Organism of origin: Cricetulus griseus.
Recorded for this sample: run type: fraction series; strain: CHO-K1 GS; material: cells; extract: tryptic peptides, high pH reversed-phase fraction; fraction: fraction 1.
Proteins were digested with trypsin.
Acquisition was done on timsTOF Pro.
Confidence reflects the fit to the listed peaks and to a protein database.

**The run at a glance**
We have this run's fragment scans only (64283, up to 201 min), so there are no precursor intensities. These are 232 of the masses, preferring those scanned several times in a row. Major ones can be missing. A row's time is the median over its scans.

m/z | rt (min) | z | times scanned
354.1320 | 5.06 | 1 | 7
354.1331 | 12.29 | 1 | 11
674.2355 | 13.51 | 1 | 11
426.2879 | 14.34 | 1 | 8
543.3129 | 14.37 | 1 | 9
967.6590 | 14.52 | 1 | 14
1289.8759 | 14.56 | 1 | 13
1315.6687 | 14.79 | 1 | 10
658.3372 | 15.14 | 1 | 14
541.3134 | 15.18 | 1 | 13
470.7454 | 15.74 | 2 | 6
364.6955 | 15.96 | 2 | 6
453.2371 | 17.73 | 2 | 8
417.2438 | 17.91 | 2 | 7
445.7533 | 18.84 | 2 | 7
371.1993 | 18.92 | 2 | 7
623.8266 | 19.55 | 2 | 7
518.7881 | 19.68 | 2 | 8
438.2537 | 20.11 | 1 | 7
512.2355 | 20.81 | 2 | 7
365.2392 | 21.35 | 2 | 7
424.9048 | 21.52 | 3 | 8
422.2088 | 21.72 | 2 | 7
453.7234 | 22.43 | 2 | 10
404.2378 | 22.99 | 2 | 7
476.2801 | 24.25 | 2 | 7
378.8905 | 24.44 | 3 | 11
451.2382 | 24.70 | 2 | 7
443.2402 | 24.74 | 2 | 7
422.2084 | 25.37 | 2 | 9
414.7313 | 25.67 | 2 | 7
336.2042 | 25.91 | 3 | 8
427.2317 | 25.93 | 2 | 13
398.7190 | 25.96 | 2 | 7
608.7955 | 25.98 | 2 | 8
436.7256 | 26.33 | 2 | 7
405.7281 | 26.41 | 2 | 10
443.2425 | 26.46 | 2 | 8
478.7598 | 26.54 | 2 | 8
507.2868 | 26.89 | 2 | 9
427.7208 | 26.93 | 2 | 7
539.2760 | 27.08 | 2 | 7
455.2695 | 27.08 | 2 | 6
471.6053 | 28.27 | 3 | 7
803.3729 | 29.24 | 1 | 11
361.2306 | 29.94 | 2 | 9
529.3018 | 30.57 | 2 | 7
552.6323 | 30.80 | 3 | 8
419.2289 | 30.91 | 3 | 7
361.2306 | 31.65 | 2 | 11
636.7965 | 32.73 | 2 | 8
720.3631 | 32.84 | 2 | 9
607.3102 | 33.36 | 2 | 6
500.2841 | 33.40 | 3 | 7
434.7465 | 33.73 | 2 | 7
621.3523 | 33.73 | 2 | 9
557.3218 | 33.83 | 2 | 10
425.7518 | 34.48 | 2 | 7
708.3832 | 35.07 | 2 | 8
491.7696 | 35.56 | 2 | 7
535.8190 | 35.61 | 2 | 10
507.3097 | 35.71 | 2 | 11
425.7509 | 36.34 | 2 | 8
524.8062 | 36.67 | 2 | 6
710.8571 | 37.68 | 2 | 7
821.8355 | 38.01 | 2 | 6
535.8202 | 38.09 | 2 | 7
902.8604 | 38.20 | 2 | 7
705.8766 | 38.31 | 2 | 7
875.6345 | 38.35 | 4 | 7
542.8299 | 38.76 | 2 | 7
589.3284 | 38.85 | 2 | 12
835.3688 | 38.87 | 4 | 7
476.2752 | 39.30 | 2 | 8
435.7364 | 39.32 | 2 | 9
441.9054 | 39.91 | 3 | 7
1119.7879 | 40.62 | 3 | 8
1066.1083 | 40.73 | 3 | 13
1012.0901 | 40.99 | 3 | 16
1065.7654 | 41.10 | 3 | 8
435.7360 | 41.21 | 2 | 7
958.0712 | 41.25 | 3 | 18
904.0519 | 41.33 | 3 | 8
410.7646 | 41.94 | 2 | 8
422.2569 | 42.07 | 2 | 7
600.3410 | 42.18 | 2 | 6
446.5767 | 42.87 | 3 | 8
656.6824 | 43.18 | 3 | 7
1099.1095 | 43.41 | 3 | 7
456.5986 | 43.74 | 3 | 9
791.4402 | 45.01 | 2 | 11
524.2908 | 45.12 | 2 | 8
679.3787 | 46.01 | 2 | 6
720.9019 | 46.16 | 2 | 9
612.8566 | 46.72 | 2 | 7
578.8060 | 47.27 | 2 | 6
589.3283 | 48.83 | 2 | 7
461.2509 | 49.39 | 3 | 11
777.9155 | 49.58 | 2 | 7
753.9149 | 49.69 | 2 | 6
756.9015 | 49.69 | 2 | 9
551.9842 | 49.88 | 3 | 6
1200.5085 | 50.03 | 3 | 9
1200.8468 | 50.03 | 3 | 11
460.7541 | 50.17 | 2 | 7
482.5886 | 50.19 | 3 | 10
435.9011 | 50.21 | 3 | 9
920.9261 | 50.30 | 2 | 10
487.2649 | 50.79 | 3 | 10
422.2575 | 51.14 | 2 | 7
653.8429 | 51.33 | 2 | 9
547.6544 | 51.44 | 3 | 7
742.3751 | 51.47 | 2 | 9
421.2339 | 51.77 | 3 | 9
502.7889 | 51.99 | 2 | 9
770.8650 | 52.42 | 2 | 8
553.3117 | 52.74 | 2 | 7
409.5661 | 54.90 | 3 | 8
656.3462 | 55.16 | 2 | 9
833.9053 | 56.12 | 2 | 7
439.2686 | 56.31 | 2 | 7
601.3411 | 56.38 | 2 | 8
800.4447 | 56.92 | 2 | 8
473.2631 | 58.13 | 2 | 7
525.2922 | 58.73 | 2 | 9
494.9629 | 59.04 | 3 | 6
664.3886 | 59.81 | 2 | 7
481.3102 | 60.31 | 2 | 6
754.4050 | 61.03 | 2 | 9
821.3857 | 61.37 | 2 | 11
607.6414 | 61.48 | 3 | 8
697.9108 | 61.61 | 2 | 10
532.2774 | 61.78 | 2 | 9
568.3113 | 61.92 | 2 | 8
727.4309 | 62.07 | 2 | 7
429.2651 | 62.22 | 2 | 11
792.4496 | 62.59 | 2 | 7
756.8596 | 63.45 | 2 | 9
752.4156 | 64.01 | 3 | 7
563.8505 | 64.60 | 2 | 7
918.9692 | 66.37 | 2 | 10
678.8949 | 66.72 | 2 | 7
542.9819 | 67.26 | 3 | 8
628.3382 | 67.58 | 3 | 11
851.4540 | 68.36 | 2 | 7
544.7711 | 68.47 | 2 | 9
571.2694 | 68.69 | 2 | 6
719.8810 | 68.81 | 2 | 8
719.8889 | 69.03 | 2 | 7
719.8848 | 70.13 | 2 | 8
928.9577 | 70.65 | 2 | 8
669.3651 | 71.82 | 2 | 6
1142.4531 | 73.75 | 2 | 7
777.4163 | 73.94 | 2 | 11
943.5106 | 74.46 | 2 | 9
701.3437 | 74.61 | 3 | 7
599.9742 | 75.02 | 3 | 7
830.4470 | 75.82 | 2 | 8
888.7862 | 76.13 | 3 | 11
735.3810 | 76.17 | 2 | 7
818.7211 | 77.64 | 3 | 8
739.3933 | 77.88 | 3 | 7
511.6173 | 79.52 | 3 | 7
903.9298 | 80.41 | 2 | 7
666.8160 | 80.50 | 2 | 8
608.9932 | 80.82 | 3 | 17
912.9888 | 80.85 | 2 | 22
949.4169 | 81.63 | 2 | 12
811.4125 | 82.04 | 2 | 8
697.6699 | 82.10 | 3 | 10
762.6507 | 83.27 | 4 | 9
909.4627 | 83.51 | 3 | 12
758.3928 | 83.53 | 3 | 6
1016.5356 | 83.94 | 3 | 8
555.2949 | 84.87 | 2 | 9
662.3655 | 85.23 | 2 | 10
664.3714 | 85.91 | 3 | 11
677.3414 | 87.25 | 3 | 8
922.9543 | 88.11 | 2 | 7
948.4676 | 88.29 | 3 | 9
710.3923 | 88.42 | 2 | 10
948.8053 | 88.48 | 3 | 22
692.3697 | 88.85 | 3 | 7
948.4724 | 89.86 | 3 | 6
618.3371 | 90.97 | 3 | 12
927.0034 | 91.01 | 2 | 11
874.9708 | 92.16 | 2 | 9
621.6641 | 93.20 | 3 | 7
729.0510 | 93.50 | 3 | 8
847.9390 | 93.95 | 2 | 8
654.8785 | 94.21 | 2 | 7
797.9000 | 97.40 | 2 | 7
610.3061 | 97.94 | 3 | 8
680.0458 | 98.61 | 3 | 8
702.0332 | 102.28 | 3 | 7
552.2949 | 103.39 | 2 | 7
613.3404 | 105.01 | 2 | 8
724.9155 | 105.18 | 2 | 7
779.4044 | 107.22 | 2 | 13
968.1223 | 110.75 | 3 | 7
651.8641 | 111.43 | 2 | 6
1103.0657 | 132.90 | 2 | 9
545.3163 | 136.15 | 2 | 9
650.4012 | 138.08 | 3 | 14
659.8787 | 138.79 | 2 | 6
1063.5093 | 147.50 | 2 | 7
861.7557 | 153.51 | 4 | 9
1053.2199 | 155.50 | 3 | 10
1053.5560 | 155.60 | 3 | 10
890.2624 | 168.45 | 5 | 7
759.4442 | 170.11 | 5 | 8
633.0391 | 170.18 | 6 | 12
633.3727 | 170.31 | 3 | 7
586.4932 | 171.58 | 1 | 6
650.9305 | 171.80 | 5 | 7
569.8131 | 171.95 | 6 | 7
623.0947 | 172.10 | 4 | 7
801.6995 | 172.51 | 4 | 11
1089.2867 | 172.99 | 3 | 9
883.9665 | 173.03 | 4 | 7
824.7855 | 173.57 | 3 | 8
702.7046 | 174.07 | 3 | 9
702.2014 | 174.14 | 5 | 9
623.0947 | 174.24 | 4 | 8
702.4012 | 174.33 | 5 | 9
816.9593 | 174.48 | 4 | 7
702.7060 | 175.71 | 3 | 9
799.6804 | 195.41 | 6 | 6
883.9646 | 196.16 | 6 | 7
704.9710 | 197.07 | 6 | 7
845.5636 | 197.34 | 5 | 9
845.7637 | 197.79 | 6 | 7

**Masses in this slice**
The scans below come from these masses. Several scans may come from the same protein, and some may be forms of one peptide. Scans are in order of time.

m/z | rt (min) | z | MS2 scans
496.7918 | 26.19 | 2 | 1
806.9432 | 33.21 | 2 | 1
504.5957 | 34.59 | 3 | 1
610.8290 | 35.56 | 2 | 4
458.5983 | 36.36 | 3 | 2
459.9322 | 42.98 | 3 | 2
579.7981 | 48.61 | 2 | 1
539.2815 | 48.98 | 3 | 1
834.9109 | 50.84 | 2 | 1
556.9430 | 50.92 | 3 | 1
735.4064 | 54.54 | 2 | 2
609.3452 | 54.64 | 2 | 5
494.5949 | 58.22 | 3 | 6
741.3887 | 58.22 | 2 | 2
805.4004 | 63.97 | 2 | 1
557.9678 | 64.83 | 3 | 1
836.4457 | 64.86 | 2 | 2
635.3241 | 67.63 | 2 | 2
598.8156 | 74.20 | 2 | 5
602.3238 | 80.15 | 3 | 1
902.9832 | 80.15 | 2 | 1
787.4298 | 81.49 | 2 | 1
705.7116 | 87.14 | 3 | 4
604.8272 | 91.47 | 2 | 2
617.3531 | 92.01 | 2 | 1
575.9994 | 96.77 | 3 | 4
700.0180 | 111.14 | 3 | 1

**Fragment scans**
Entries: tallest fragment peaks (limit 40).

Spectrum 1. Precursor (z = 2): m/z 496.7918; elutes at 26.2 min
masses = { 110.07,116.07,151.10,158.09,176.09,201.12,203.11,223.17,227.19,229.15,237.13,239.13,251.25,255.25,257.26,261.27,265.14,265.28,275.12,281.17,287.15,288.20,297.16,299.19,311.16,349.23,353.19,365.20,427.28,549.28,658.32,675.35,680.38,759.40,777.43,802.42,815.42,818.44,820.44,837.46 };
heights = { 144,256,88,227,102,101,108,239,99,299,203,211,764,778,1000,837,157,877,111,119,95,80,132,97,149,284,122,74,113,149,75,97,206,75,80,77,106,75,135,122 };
Fragment ions: none
Likeliest peptide: not identified

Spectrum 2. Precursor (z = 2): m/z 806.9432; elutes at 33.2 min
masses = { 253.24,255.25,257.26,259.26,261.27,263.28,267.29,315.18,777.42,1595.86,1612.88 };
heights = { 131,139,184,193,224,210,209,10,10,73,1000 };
Fragment ions: 1612.88: precursor
Likeliest peptide: [TMTpro]-AEK[TMTpro]EEENR
Certainty: 60%
Protein: Drebrin-like protein (Dbnl, G3HM98), if the peptide is right

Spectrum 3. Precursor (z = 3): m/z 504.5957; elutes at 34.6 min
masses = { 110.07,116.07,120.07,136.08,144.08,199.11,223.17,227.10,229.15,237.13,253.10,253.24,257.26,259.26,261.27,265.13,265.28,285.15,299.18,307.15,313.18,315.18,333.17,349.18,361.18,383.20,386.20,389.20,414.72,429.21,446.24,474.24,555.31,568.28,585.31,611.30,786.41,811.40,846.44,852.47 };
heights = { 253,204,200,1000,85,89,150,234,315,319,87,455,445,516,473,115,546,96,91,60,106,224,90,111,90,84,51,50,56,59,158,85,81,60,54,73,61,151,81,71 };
Fragment ions: 349.18: y3; 446.24: y4; 414.72: y7 2+; 555.31: b2; 429.21: y4-NH3; 585.31: y5-NH3; 811.40: y7-NH3; 136.08: immonium Y
Likeliest peptide: [TMTpro]-YSEPERPSSR
Certainty: 90%
Protein: Protein transport protein sec16 (Sec16a, A0A8C2N124)

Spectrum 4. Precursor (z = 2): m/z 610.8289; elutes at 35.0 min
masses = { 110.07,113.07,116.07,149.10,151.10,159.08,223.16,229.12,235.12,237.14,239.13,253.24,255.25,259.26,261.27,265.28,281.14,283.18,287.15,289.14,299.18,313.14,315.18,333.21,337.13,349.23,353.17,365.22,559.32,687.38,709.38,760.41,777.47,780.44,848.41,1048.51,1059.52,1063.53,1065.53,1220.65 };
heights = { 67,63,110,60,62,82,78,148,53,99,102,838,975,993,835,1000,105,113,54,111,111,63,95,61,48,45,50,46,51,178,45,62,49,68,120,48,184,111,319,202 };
Fragment ions: 559.32: y5; 687.38: y6; 848.41: b5; 1220.65: precursor
Likeliest peptide: [TMTpro]-NDQGEVVR
Certainty: 75%
Protein: Exportin-1 (Xpo1, A0A8C2QBN1), if the peptide is right

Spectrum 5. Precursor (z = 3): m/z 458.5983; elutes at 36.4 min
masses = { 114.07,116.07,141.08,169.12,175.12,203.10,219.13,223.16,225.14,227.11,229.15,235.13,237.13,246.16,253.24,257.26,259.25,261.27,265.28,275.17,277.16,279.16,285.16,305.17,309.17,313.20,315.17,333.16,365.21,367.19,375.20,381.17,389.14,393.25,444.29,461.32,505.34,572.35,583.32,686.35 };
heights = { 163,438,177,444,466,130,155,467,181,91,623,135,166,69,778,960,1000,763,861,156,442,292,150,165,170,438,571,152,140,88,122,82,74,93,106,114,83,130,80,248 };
Fragment ions: 175.12: y1; 246.16: y2; 375.20: y3; 686.35: y6; 461.32: b1; 393.25: b4 2+; 572.35: b2-NH3
Likeliest peptide: [TMTpro]-RQVPVDEAR
Certainty: 90%
Protein: small monomeric GTPase (I79_005532, G3H5E5)

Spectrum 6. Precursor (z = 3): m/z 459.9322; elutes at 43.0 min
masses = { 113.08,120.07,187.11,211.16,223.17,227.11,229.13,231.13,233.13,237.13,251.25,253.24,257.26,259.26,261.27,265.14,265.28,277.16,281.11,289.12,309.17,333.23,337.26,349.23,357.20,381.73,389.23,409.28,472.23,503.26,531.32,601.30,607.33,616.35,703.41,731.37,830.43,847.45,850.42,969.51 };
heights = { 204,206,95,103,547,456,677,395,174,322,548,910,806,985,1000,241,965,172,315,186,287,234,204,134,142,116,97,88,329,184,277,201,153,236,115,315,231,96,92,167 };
Fragment ions: 503.26: y4; 616.35: y5; 731.37: y6; 381.73: b4 2+; 229.13: y2-NH3; 969.51: y8-NH3; 531.32: b2-NH3
Likeliest peptide: [TMTpro]-SRVDIEQAR
Certainty: 99%
Protein: aldehyde dehydrogenase (NAD(+)) (H671_4g11405, A0A061IA65)

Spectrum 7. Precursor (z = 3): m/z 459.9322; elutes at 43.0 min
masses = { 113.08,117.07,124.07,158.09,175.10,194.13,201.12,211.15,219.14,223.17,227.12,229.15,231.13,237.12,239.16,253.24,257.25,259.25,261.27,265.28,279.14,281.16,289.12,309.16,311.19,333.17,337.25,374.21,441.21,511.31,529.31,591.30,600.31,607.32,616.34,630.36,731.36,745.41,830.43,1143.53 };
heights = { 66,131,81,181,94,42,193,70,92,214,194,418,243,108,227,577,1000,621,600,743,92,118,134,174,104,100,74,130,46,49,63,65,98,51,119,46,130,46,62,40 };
Fragment ions: 374.21: y3; 616.34: y5; 731.36: y6; 830.43: y7; 158.09: y1-NH3; 745.41: b4-NH3
Likeliest peptide: [TMTpro]-SRVDIEQAR
Certainty: 90%
Protein: aldehyde dehydrogenase (NAD(+)) (H671_4g11405, A0A061IA65)

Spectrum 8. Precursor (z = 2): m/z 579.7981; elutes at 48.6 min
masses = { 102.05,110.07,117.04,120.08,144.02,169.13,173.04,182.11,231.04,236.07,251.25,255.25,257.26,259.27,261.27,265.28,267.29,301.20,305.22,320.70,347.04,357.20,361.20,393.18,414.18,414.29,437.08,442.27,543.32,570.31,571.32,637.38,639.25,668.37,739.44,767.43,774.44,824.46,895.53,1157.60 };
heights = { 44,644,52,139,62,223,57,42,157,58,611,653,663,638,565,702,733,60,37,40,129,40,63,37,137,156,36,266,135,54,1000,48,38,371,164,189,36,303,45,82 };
Fragment ions: 236.07: y2; 442.27: b1; 571.32: b2; 668.37: b3; 767.43: b4; 824.46: b5; 543.32: a2; 739.44: a4; 110.07: immonium H
Likeliest peptide: [TMTpro]-HEPVGVC[Carbamidomethyl]G
Certainty: 98%
Protein: aldehyde dehydrogenase (NAD(+)) (H671_4g11405, A0A061IA65)

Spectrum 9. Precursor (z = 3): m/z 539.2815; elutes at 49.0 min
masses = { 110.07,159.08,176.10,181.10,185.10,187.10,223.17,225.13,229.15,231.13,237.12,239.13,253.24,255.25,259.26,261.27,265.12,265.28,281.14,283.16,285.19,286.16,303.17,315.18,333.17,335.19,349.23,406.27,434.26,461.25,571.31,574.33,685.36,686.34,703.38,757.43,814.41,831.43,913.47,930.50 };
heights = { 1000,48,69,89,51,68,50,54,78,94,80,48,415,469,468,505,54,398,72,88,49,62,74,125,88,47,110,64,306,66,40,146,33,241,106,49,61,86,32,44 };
Fragment ions: 461.25: y4; 231.13: y4 2+; 574.33: y5; 703.38: y6; 831.43: y7; 930.50: y8; 434.26: b1; 571.31: b2; 286.16: b2 2+; 686.34: b3; 913.47: b5; 685.36: y6-H2O; 814.41: y7-NH3; 406.27: a1; 110.07: immonium H
Likeliest peptide: [TMTpro]-EHDVQELGTQR
Certainty: 99%
Protein: Ribonuclease P protein subunit p29 (H671_6g15705, A0A061I4B6)

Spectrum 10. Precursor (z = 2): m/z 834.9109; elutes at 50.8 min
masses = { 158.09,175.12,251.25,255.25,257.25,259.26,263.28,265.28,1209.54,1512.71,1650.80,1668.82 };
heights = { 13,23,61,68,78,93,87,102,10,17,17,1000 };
Fragment ions: 175.12: y1; 1209.54: b7; 158.09: y1-NH3; 1668.82: precursor
Likeliest peptide: [TMTpro]-TC[Carbamidomethyl]EQEQEVVSR
Certainty: 60%
Protein: Drebrin-like protein (Dbnl, G3HM98), if the peptide is right

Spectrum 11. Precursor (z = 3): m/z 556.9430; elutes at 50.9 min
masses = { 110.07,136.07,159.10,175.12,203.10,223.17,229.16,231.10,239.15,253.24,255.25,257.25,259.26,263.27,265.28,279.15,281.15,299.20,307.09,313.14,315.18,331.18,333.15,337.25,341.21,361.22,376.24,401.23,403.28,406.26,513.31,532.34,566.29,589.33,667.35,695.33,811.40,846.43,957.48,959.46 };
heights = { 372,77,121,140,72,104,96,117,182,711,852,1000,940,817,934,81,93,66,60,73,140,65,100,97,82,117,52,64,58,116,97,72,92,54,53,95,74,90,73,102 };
Fragment ions: 175.12: y1; 361.22: y3; 589.33: y5; 846.43: y7; 406.26: b1; 566.29: b2; 695.33: b3
Likeliest peptide: [TMTpro]-TC[Carbamidomethyl]EQEQEVVSR
Certainty: 90%
Protein: Drebrin-like protein (Dbnl, G3HM98)

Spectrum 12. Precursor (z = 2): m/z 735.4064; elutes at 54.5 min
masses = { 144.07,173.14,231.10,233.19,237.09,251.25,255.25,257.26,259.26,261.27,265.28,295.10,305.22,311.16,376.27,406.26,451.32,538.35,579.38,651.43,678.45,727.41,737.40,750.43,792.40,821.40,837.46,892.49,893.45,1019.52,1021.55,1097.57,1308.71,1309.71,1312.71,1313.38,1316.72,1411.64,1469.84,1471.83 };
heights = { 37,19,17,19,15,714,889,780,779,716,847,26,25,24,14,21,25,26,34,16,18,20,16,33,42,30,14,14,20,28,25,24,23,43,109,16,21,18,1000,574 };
Fragment ions: 451.32: y1; 538.35: y2; 750.43: y4; 837.46: y5
Likeliest peptide: [TMTpro]-VDNSPDSK[TMTpro]
Certainty: 90%
Protein: Intraflagellar transport protein 140 homolog (Ift140, G3HBX9)

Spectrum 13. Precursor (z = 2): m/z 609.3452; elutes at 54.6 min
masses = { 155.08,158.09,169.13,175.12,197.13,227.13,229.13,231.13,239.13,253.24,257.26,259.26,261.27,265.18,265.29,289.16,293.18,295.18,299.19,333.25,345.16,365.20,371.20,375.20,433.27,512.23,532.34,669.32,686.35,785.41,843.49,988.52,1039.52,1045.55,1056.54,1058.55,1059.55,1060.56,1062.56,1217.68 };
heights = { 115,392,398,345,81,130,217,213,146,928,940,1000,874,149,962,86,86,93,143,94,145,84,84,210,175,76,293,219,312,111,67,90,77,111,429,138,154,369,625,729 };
Relative to scan 5, this peptide measures about 156.10 Da lighter. The peaks in common include scan 5's y1, y3 and y6.
Fragment ions: 175.12: y1; 375.20: y3; 686.35: y6; 785.41: y7; 433.27: b1; 532.34: b2; 843.49: b5; 158.09: y1-NH3; 229.13: y2-NH3; 669.32: y6-NH3; 1217.68: precursor
Likeliest peptide: [TMTpro]-QVPVDEAR
Certainty: 99%
Protein: small monomeric GTPase (I79_005532, G3H5E5)

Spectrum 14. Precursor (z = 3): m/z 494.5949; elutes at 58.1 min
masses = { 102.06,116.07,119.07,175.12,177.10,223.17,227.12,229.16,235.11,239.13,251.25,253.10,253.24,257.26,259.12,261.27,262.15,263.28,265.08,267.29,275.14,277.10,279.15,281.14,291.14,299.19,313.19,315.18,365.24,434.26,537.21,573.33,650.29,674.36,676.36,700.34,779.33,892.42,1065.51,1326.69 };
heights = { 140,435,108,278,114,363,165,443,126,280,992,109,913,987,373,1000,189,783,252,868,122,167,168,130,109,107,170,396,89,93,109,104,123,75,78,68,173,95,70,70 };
Fragment ions: 175.12: y1; 262.15: y2; 537.21: y4; 650.29: y5; 779.33: y6; 892.42: y7; 573.33: b2-NH3; 102.06: immonium E
Likeliest peptide: [TMTpro]-ERLELC[Carbamidomethyl]DSR
Certainty: 90%
Protein: Cytochrome b-c1 complex subunit 6 (LOC100771461, A0A3L7I4Y0)

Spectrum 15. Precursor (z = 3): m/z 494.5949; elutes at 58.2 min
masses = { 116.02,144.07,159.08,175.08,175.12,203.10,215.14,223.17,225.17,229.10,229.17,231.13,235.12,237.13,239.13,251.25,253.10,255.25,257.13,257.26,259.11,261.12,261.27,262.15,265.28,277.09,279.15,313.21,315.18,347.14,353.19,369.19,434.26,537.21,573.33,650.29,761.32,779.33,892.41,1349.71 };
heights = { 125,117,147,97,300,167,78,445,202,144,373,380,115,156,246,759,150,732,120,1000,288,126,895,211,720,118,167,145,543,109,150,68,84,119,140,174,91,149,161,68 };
Same precursor as scan 14 and at about the same time. The peaks in common include that scan's y1, y2, y4, y5, y6 and y7.
Fragment ions: 175.12: y1; 262.15: y2; 537.21: y4; 650.29: y5; 779.33: y6; 892.41: y7; 434.26: b1; 761.32: y6-H2O; 573.33: b2-NH3
Likeliest peptide: [TMTpro]-ERLELC[Carbamidomethyl]DSR
Certainty: 90%
Protein: Cytochrome b-c1 complex subunit 6 (LOC100771461, A0A3L7I4Y0)

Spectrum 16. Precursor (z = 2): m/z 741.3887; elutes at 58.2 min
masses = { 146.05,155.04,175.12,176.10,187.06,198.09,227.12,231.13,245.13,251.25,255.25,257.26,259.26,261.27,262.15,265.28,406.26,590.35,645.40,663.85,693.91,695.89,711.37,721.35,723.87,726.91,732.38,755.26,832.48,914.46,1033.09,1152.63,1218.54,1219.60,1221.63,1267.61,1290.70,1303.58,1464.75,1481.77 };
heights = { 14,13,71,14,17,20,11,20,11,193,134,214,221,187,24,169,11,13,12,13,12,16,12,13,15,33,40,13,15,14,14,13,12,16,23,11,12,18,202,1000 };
Fragment ions: 175.12: y1; 262.15: y2; 590.35: b2; 832.48: b4; 245.13: y2-NH3; 406.26: a1; 732.38: precursor-H2O 2+; 1481.77: precursor
Likeliest peptide: [TMTpro]-ERLELC[Carbamidomethyl]DSR
Certainty: 90%
Protein: Cytochrome b-c1 complex subunit 6 (LOC100771461, A0A3L7I4Y0)

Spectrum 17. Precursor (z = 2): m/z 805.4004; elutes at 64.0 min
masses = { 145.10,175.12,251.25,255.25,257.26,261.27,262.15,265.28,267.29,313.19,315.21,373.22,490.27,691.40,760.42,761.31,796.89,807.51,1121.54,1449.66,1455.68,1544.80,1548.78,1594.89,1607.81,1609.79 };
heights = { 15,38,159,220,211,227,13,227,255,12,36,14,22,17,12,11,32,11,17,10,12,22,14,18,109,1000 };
Fragment ions: 262.15: y2; 490.27: y4; 760.42: b4; 796.89: precursor-NH3 2+; 1609.79: precursor
Likeliest peptide: [TMTpro]-NLNNNMDVESR
Certainty: 80%
Protein: Protein transport protein sec16 (Sec16a, A0A8C2N124), if the peptide is right

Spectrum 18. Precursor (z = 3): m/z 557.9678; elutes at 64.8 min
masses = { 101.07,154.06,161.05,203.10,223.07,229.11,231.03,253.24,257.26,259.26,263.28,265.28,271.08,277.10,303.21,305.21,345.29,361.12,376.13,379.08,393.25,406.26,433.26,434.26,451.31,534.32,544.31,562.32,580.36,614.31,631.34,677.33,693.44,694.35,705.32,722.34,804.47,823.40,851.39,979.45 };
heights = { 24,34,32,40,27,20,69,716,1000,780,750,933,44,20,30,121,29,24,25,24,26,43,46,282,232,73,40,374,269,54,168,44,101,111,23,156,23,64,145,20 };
Fragment ions: 451.31: y1; 580.36: y2; 693.44: y3; 434.26: b1; 562.32: b2; 722.34: b3; 851.39: b4; 979.45: b5; 804.47: y4-NH3; 544.31: b2-H2O; 705.32: b3-NH3; 406.26: a1; 534.32: a2; 694.35: a3; 305.21: cleaved tag
Likeliest peptide: [TMTpro]-EQC[Carbamidomethyl]EQLEK[TMTpro]
Certainty: 99%
Protein: Cytochrome b-c1 complex subunit 6 (LOC100771461, A0A3L7I4Y0)

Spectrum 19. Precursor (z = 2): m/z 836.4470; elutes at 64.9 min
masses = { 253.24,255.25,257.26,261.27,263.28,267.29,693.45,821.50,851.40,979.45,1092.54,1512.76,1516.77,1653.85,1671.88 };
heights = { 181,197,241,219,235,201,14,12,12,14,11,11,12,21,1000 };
The same neutral mass as scan 18, at another charge and at about the same time. The peaks in common include scan 18's b4, b5 and y3.
Fragment ions: 693.45: y3; 821.50: y4; 851.40: b4; 979.45: b5; 1092.54: b6; 1671.88: precursor
Likeliest peptide: [TMTpro]-EQC[Carbamidomethyl]EQLEK[TMTpro]
Certainty: 90%
Protein: Cytochrome b-c1 complex subunit 6 (LOC100771461, A0A3L7I4Y0)

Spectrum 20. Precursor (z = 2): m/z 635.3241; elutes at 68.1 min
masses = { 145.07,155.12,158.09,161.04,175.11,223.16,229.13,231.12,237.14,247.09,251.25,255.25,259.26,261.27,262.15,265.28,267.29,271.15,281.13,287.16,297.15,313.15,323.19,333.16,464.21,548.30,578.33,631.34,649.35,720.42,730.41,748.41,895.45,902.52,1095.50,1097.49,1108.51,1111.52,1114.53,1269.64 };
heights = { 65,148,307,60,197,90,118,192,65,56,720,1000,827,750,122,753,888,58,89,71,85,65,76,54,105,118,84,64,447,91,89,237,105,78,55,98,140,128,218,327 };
Fragment ions: 262.15: y2; 464.21: y4; 578.33: b2; 158.09: y1-NH3; 1269.64: precursor
Likeliest peptide: [TMTpro]-C[Carbamidomethyl]LLDSDSR
Certainty: 40%
Protein: Gamma-tubulin complex component 3 (Tubgcp3, G3HK64), if the peptide is right

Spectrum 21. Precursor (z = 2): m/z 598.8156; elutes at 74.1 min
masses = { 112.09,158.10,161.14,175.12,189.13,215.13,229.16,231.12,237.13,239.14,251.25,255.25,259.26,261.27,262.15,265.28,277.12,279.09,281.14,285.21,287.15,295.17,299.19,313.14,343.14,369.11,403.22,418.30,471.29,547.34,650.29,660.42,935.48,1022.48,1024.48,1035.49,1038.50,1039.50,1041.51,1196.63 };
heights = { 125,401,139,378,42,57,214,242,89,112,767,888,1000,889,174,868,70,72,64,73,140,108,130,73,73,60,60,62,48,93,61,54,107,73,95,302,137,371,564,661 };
Compared with scan 16, the neutral mass is about 285.15 Da lighter. The peaks in common include scan 16's y1 and y2. Moved by the same mass: scan 16's b4 to 547.34 (b2 here).
Fragment ions: 175.12: y1; 262.15: y2; 650.29: y5; 418.30: b1; 547.34: b2; 660.42: b3; 935.48: b5; 1196.63: precursor; 112.09: immonium R-NH3
Likeliest peptide: [TMTpro]-LELC[Carbamidomethyl]DSR
Certainty: 90%
Protein: Cytochrome b-c1 complex subunit 6 (LOC100771461, A0A3L7I4Y0)

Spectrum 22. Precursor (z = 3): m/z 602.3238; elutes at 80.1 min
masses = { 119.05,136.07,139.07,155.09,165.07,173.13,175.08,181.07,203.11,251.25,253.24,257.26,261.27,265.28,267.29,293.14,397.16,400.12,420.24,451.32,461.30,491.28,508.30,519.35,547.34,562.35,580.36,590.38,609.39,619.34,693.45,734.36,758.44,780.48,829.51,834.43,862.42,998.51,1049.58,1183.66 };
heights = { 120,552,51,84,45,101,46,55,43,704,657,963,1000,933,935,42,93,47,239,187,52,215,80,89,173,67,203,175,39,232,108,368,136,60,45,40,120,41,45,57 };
Fragment ions: 451.32: y1; 580.36: y2; 693.45: y3; 780.48: y4; 420.24: b1; 491.28: b2; 619.34: b3; 734.36: b4; 862.42: b5; 562.35: y2-H2O; 834.43: a5; 136.07: immonium Y
Likeliest peptide: [TMTpro]-DAQDQYSLEK[TMTpro]
Certainty: 99%
Protein: Protein transport protein sec16 (Sec16a, A0A8C2N124)

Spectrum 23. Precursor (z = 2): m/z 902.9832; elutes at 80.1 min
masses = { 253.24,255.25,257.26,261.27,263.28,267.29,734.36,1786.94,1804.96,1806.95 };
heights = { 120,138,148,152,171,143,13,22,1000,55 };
Fragment ions: 734.36: b4; 1804.96: precursor
Likeliest peptide: [TMTpro]-DAQDQYSLEK[TMTpro]
Certainty: 60%
Protein: Protein transport protein sec16 (Sec16a, A0A8C2N124), if the peptide is right

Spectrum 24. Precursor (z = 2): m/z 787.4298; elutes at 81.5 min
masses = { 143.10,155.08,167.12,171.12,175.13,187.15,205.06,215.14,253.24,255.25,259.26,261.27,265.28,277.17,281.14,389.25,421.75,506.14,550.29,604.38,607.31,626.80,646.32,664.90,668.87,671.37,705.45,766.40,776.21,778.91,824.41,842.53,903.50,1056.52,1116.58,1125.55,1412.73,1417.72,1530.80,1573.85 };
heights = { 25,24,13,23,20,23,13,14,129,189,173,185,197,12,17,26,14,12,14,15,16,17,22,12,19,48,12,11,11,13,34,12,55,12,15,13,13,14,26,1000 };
Fragment ions: 389.25: y3; 903.50: y8; 671.37: b4; 778.91: precursor-NH3 2+; 1573.85: precursor
Likeliest peptide: [TMTpro]-GPPDGLQTDTLR
Certainty: 60%
Protein: Synaptopodin-2 (Synpo2, A0A9J7F7N8), if the peptide is right

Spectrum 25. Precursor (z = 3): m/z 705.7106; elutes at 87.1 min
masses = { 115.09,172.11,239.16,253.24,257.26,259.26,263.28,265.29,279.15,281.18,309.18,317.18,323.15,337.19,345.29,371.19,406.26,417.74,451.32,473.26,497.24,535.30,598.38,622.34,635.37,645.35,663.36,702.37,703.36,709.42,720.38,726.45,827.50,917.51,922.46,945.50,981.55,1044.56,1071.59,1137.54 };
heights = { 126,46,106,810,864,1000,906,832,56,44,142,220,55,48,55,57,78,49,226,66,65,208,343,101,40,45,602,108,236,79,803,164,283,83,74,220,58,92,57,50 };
Fragment ions: 451.32: y1; 598.38: y2; 726.45: y3; 827.50: y4; 406.26: b1; 535.30: b2; 663.36: b3; 720.38: b4; 945.50: b6; 1044.56: b7; 709.42: y3-NH3; 645.35: b3-H2O; 702.37: b4-H2O; 703.36: b4-NH3; 635.37: a3
Likeliest peptide: [TMTpro]-TEQGPQVDETQFK[TMTpro]
Certainty: 99%
Protein: aldehyde dehydrogenase (NAD(+)) (H671_4g11405, A0A061IA65)

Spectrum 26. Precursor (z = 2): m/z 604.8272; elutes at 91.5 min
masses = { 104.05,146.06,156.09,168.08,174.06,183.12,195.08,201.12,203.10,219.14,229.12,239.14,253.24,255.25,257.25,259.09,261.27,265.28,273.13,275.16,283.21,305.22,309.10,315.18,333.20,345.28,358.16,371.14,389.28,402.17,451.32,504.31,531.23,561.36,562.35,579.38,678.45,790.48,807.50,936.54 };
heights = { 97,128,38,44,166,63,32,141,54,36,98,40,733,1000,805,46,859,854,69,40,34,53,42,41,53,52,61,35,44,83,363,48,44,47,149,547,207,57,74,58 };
Fragment ions: 451.32: y1; 579.38: y2; 678.45: y3; 807.50: y4; 936.54: y5; 174.06: b1; 273.13: b2; 402.17: b3; 562.35: y2-NH3; 146.06: a1; 358.16: int VEE; 104.05: immonium M; 305.22: cleaved tag
Likeliest peptide: [Acetyl]-MVEEVQK[TMTpro]
Certainty: 99%
Protein: Pleiotropic regulator 1 (I79_005571, G3H5I9)

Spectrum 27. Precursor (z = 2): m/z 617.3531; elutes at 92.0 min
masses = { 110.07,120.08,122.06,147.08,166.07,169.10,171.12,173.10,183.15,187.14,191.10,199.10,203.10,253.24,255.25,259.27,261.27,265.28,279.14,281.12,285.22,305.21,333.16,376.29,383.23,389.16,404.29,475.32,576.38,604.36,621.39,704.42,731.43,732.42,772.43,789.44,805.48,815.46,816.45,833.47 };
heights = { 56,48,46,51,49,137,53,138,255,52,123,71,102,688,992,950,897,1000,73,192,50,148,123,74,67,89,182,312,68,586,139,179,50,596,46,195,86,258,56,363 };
Fragment ions: 191.10: y2; 404.29: b1; 475.32: b2; 604.36: b3; 732.42: b4; 833.47: b5; 383.23: y4-H2O; 815.46: b5-H2O; 816.45: b5-NH3; 376.29: a1; 576.38: a3; 704.42: a4; 805.48: a5; 305.21: cleaved tag
Likeliest peptide: [TMTpro]-VAEQTPLTA
Certainty: 99%
Protein: aldehyde dehydrogenase (NAD(+)) (H671_4g11405, A0A061IA65)

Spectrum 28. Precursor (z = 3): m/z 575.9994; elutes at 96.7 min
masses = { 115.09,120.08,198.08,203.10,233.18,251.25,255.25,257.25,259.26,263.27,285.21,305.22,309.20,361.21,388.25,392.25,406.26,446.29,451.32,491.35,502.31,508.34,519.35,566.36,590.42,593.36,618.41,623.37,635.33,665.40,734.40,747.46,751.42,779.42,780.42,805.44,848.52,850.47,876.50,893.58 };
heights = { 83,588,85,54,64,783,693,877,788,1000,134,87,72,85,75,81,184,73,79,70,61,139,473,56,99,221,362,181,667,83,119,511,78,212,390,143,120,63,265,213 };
Fragment ions: 451.32: y1; 508.34: y2; 623.37: y3; 751.42: y4; 406.26: b1; 519.35: b2; 618.41: b3; 747.46: b4; 876.50: b5; 734.40: y4-NH3; 491.35: a2; 590.42: a3; 305.22: cleaved tag
Likeliest peptide: [TMTpro]-TIVEEVQDGK[TMTpro]
Certainty: 99%
Protein: Keratin, type I cytoskeletal 17 (KRT17, Q04695, Homo sapiens) (or a close relative), a common contaminant

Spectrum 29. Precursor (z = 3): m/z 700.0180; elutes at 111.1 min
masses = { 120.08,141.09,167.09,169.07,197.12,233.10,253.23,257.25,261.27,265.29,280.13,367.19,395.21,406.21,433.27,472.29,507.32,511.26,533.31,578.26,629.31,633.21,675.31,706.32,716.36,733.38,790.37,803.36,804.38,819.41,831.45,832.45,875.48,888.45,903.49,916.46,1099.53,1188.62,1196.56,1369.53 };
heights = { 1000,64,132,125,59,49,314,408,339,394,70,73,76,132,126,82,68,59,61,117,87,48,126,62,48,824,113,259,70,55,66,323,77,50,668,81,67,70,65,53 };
Fragment ions: 280.13: y2; 790.37: y7; 433.27: b1; 733.38: b4; 832.45: b5; 903.49: b6; 675.31: y6-H2O; 472.29: b2-H2O; 716.36: b4-NH3; 406.21: int PPPN; 578.26: int PPNPGD; 120.08: immonium F
Likeliest peptide: [TMTpro]-QGQDVAPPPNPGDQIFN
Certainty: 85%
Protein: Microtubule-associated protein RP/EB family member 3 (Mapre3, G3GXR7)

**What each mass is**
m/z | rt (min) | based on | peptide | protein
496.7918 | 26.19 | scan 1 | unknown | -
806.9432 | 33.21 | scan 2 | [TMTpro]-AEK[TMTpro]EEENR (uncertain) | Dbnl, if the peptide is right
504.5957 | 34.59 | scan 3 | [TMTpro]-YSEPERPSSR | Sec16a
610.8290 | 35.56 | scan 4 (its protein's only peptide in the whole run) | [TMTpro]-NDQGEVVR (uncertain) | Xpo1, if the peptide is right (rests on one peptide)
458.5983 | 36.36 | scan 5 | [TMTpro]-RQVPVDEAR | small monomeric GTPase (G3H5E5)
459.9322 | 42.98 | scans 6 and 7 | [TMTpro]-SRVDIEQAR | aldehyde dehydrogenase (NAD(+)) (A0A061IA65)
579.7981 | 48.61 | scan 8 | [TMTpro]-HEPVGVC[Carbamidomethyl]G | aldehyde dehydrogenase (NAD(+)) (A0A061IA65)
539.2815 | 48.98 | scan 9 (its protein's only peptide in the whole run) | [TMTpro]-EHDVQELGTQR | Ribonuclease P protein subunit p29 (A0A061I4B6) (rests on one peptide)
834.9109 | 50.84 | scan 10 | [TMTpro]-TC[Carbamidomethyl]EQEQEVVSR (uncertain) | Dbnl, if the peptide is right
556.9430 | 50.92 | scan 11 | [TMTpro]-TC[Carbamidomethyl]EQEQEVVSR | Dbnl
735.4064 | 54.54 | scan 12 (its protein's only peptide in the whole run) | [TMTpro]-VDNSPDSK[TMTpro] | Ift140 (rests on one peptide)
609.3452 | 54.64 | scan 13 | [TMTpro]-QVPVDEAR | small monomeric GTPase (G3H5E5)
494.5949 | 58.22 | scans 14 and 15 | [TMTpro]-ERLELC[Carbamidomethyl]DSR | Cytochrome b-c1 complex subunit 6 (A0A3L7I4Y0)
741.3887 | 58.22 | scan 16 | [TMTpro]-ERLELC[Carbamidomethyl]DSR | Cytochrome b-c1 complex subunit 6 (A0A3L7I4Y0)
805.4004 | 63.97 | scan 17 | [TMTpro]-NLNNNMDVESR (uncertain) | Sec16a, if the peptide is right
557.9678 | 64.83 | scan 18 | [TMTpro]-EQC[Carbamidomethyl]EQLEK[TMTpro] | Cytochrome b-c1 complex subunit 6 (A0A3L7I4Y0)
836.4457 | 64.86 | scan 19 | [TMTpro]-EQC[Carbamidomethyl]EQLEK[TMTpro] | Cytochrome b-c1 complex subunit 6 (A0A3L7I4Y0)
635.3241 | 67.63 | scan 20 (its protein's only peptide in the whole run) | [TMTpro]-C[Carbamidomethyl]LLDSDSR (only a guess) | Tubgcp3, if the peptide is right (rests on one peptide)
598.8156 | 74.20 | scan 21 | [TMTpro]-LELC[Carbamidomethyl]DSR | Cytochrome b-c1 complex subunit 6 (A0A3L7I4Y0)
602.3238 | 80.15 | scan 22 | [TMTpro]-DAQDQYSLEK[TMTpro] | Sec16a
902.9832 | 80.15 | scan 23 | [TMTpro]-DAQDQYSLEK[TMTpro] (uncertain) | Sec16a, if the peptide is right
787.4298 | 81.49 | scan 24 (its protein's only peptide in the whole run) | [TMTpro]-GPPDGLQTDTLR (uncertain) | Synpo2, if the peptide is right (rests on one peptide)
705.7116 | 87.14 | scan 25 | [TMTpro]-TEQGPQVDETQFK[TMTpro] | aldehyde dehydrogenase (NAD(+)) (A0A061IA65)
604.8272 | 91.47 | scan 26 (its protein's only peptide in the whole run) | [Acetyl]-MVEEVQK[TMTpro] | Pleiotropic regulator 1 (G3H5I9) (rests on one peptide)
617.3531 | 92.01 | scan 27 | [TMTpro]-VAEQTPLTA | aldehyde dehydrogenase (NAD(+)) (A0A061IA65)
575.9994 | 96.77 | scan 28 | [TMTpro]-TIVEEVQDGK[TMTpro] | KRT17 of Homo sapiens (or a close relative), a contaminant
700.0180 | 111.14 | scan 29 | [TMTpro]-QGQDVAPPPNPGDQIFN | Mapre3

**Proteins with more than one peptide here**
- Scans 3 and 22: 2 peptides of Protein transport protein sec16 (Sec16a, A0A8C2N124). These scans cover residues 1068-1077 and 1236-1245 of its 2372 residues. Scans 17 and 23 may belong here too.
- Scans 5 and 13: 2 peptides of small monomeric GTPase (I79_005532, G3H5E5). These scans cover residues 157-165 of its 227 residues.
- Scans 6, 7, 8, 25 and 27: 4 peptides of aldehyde dehydrogenase (NAD(+)) (H671_4g11405, A0A061IA65). These scans cover residues 963-971, 1122-1129, 1159-1167 and 1305-1317 of its 2661 residues.
- Scans 14, 15, 16, 18, 19 and 21: 3 peptides of Cytochrome b-c1 complex subunit 6 (LOC100771461, A0A3L7I4Y0). These scans cover residues 34-41 and 47-55 of its 90 residues.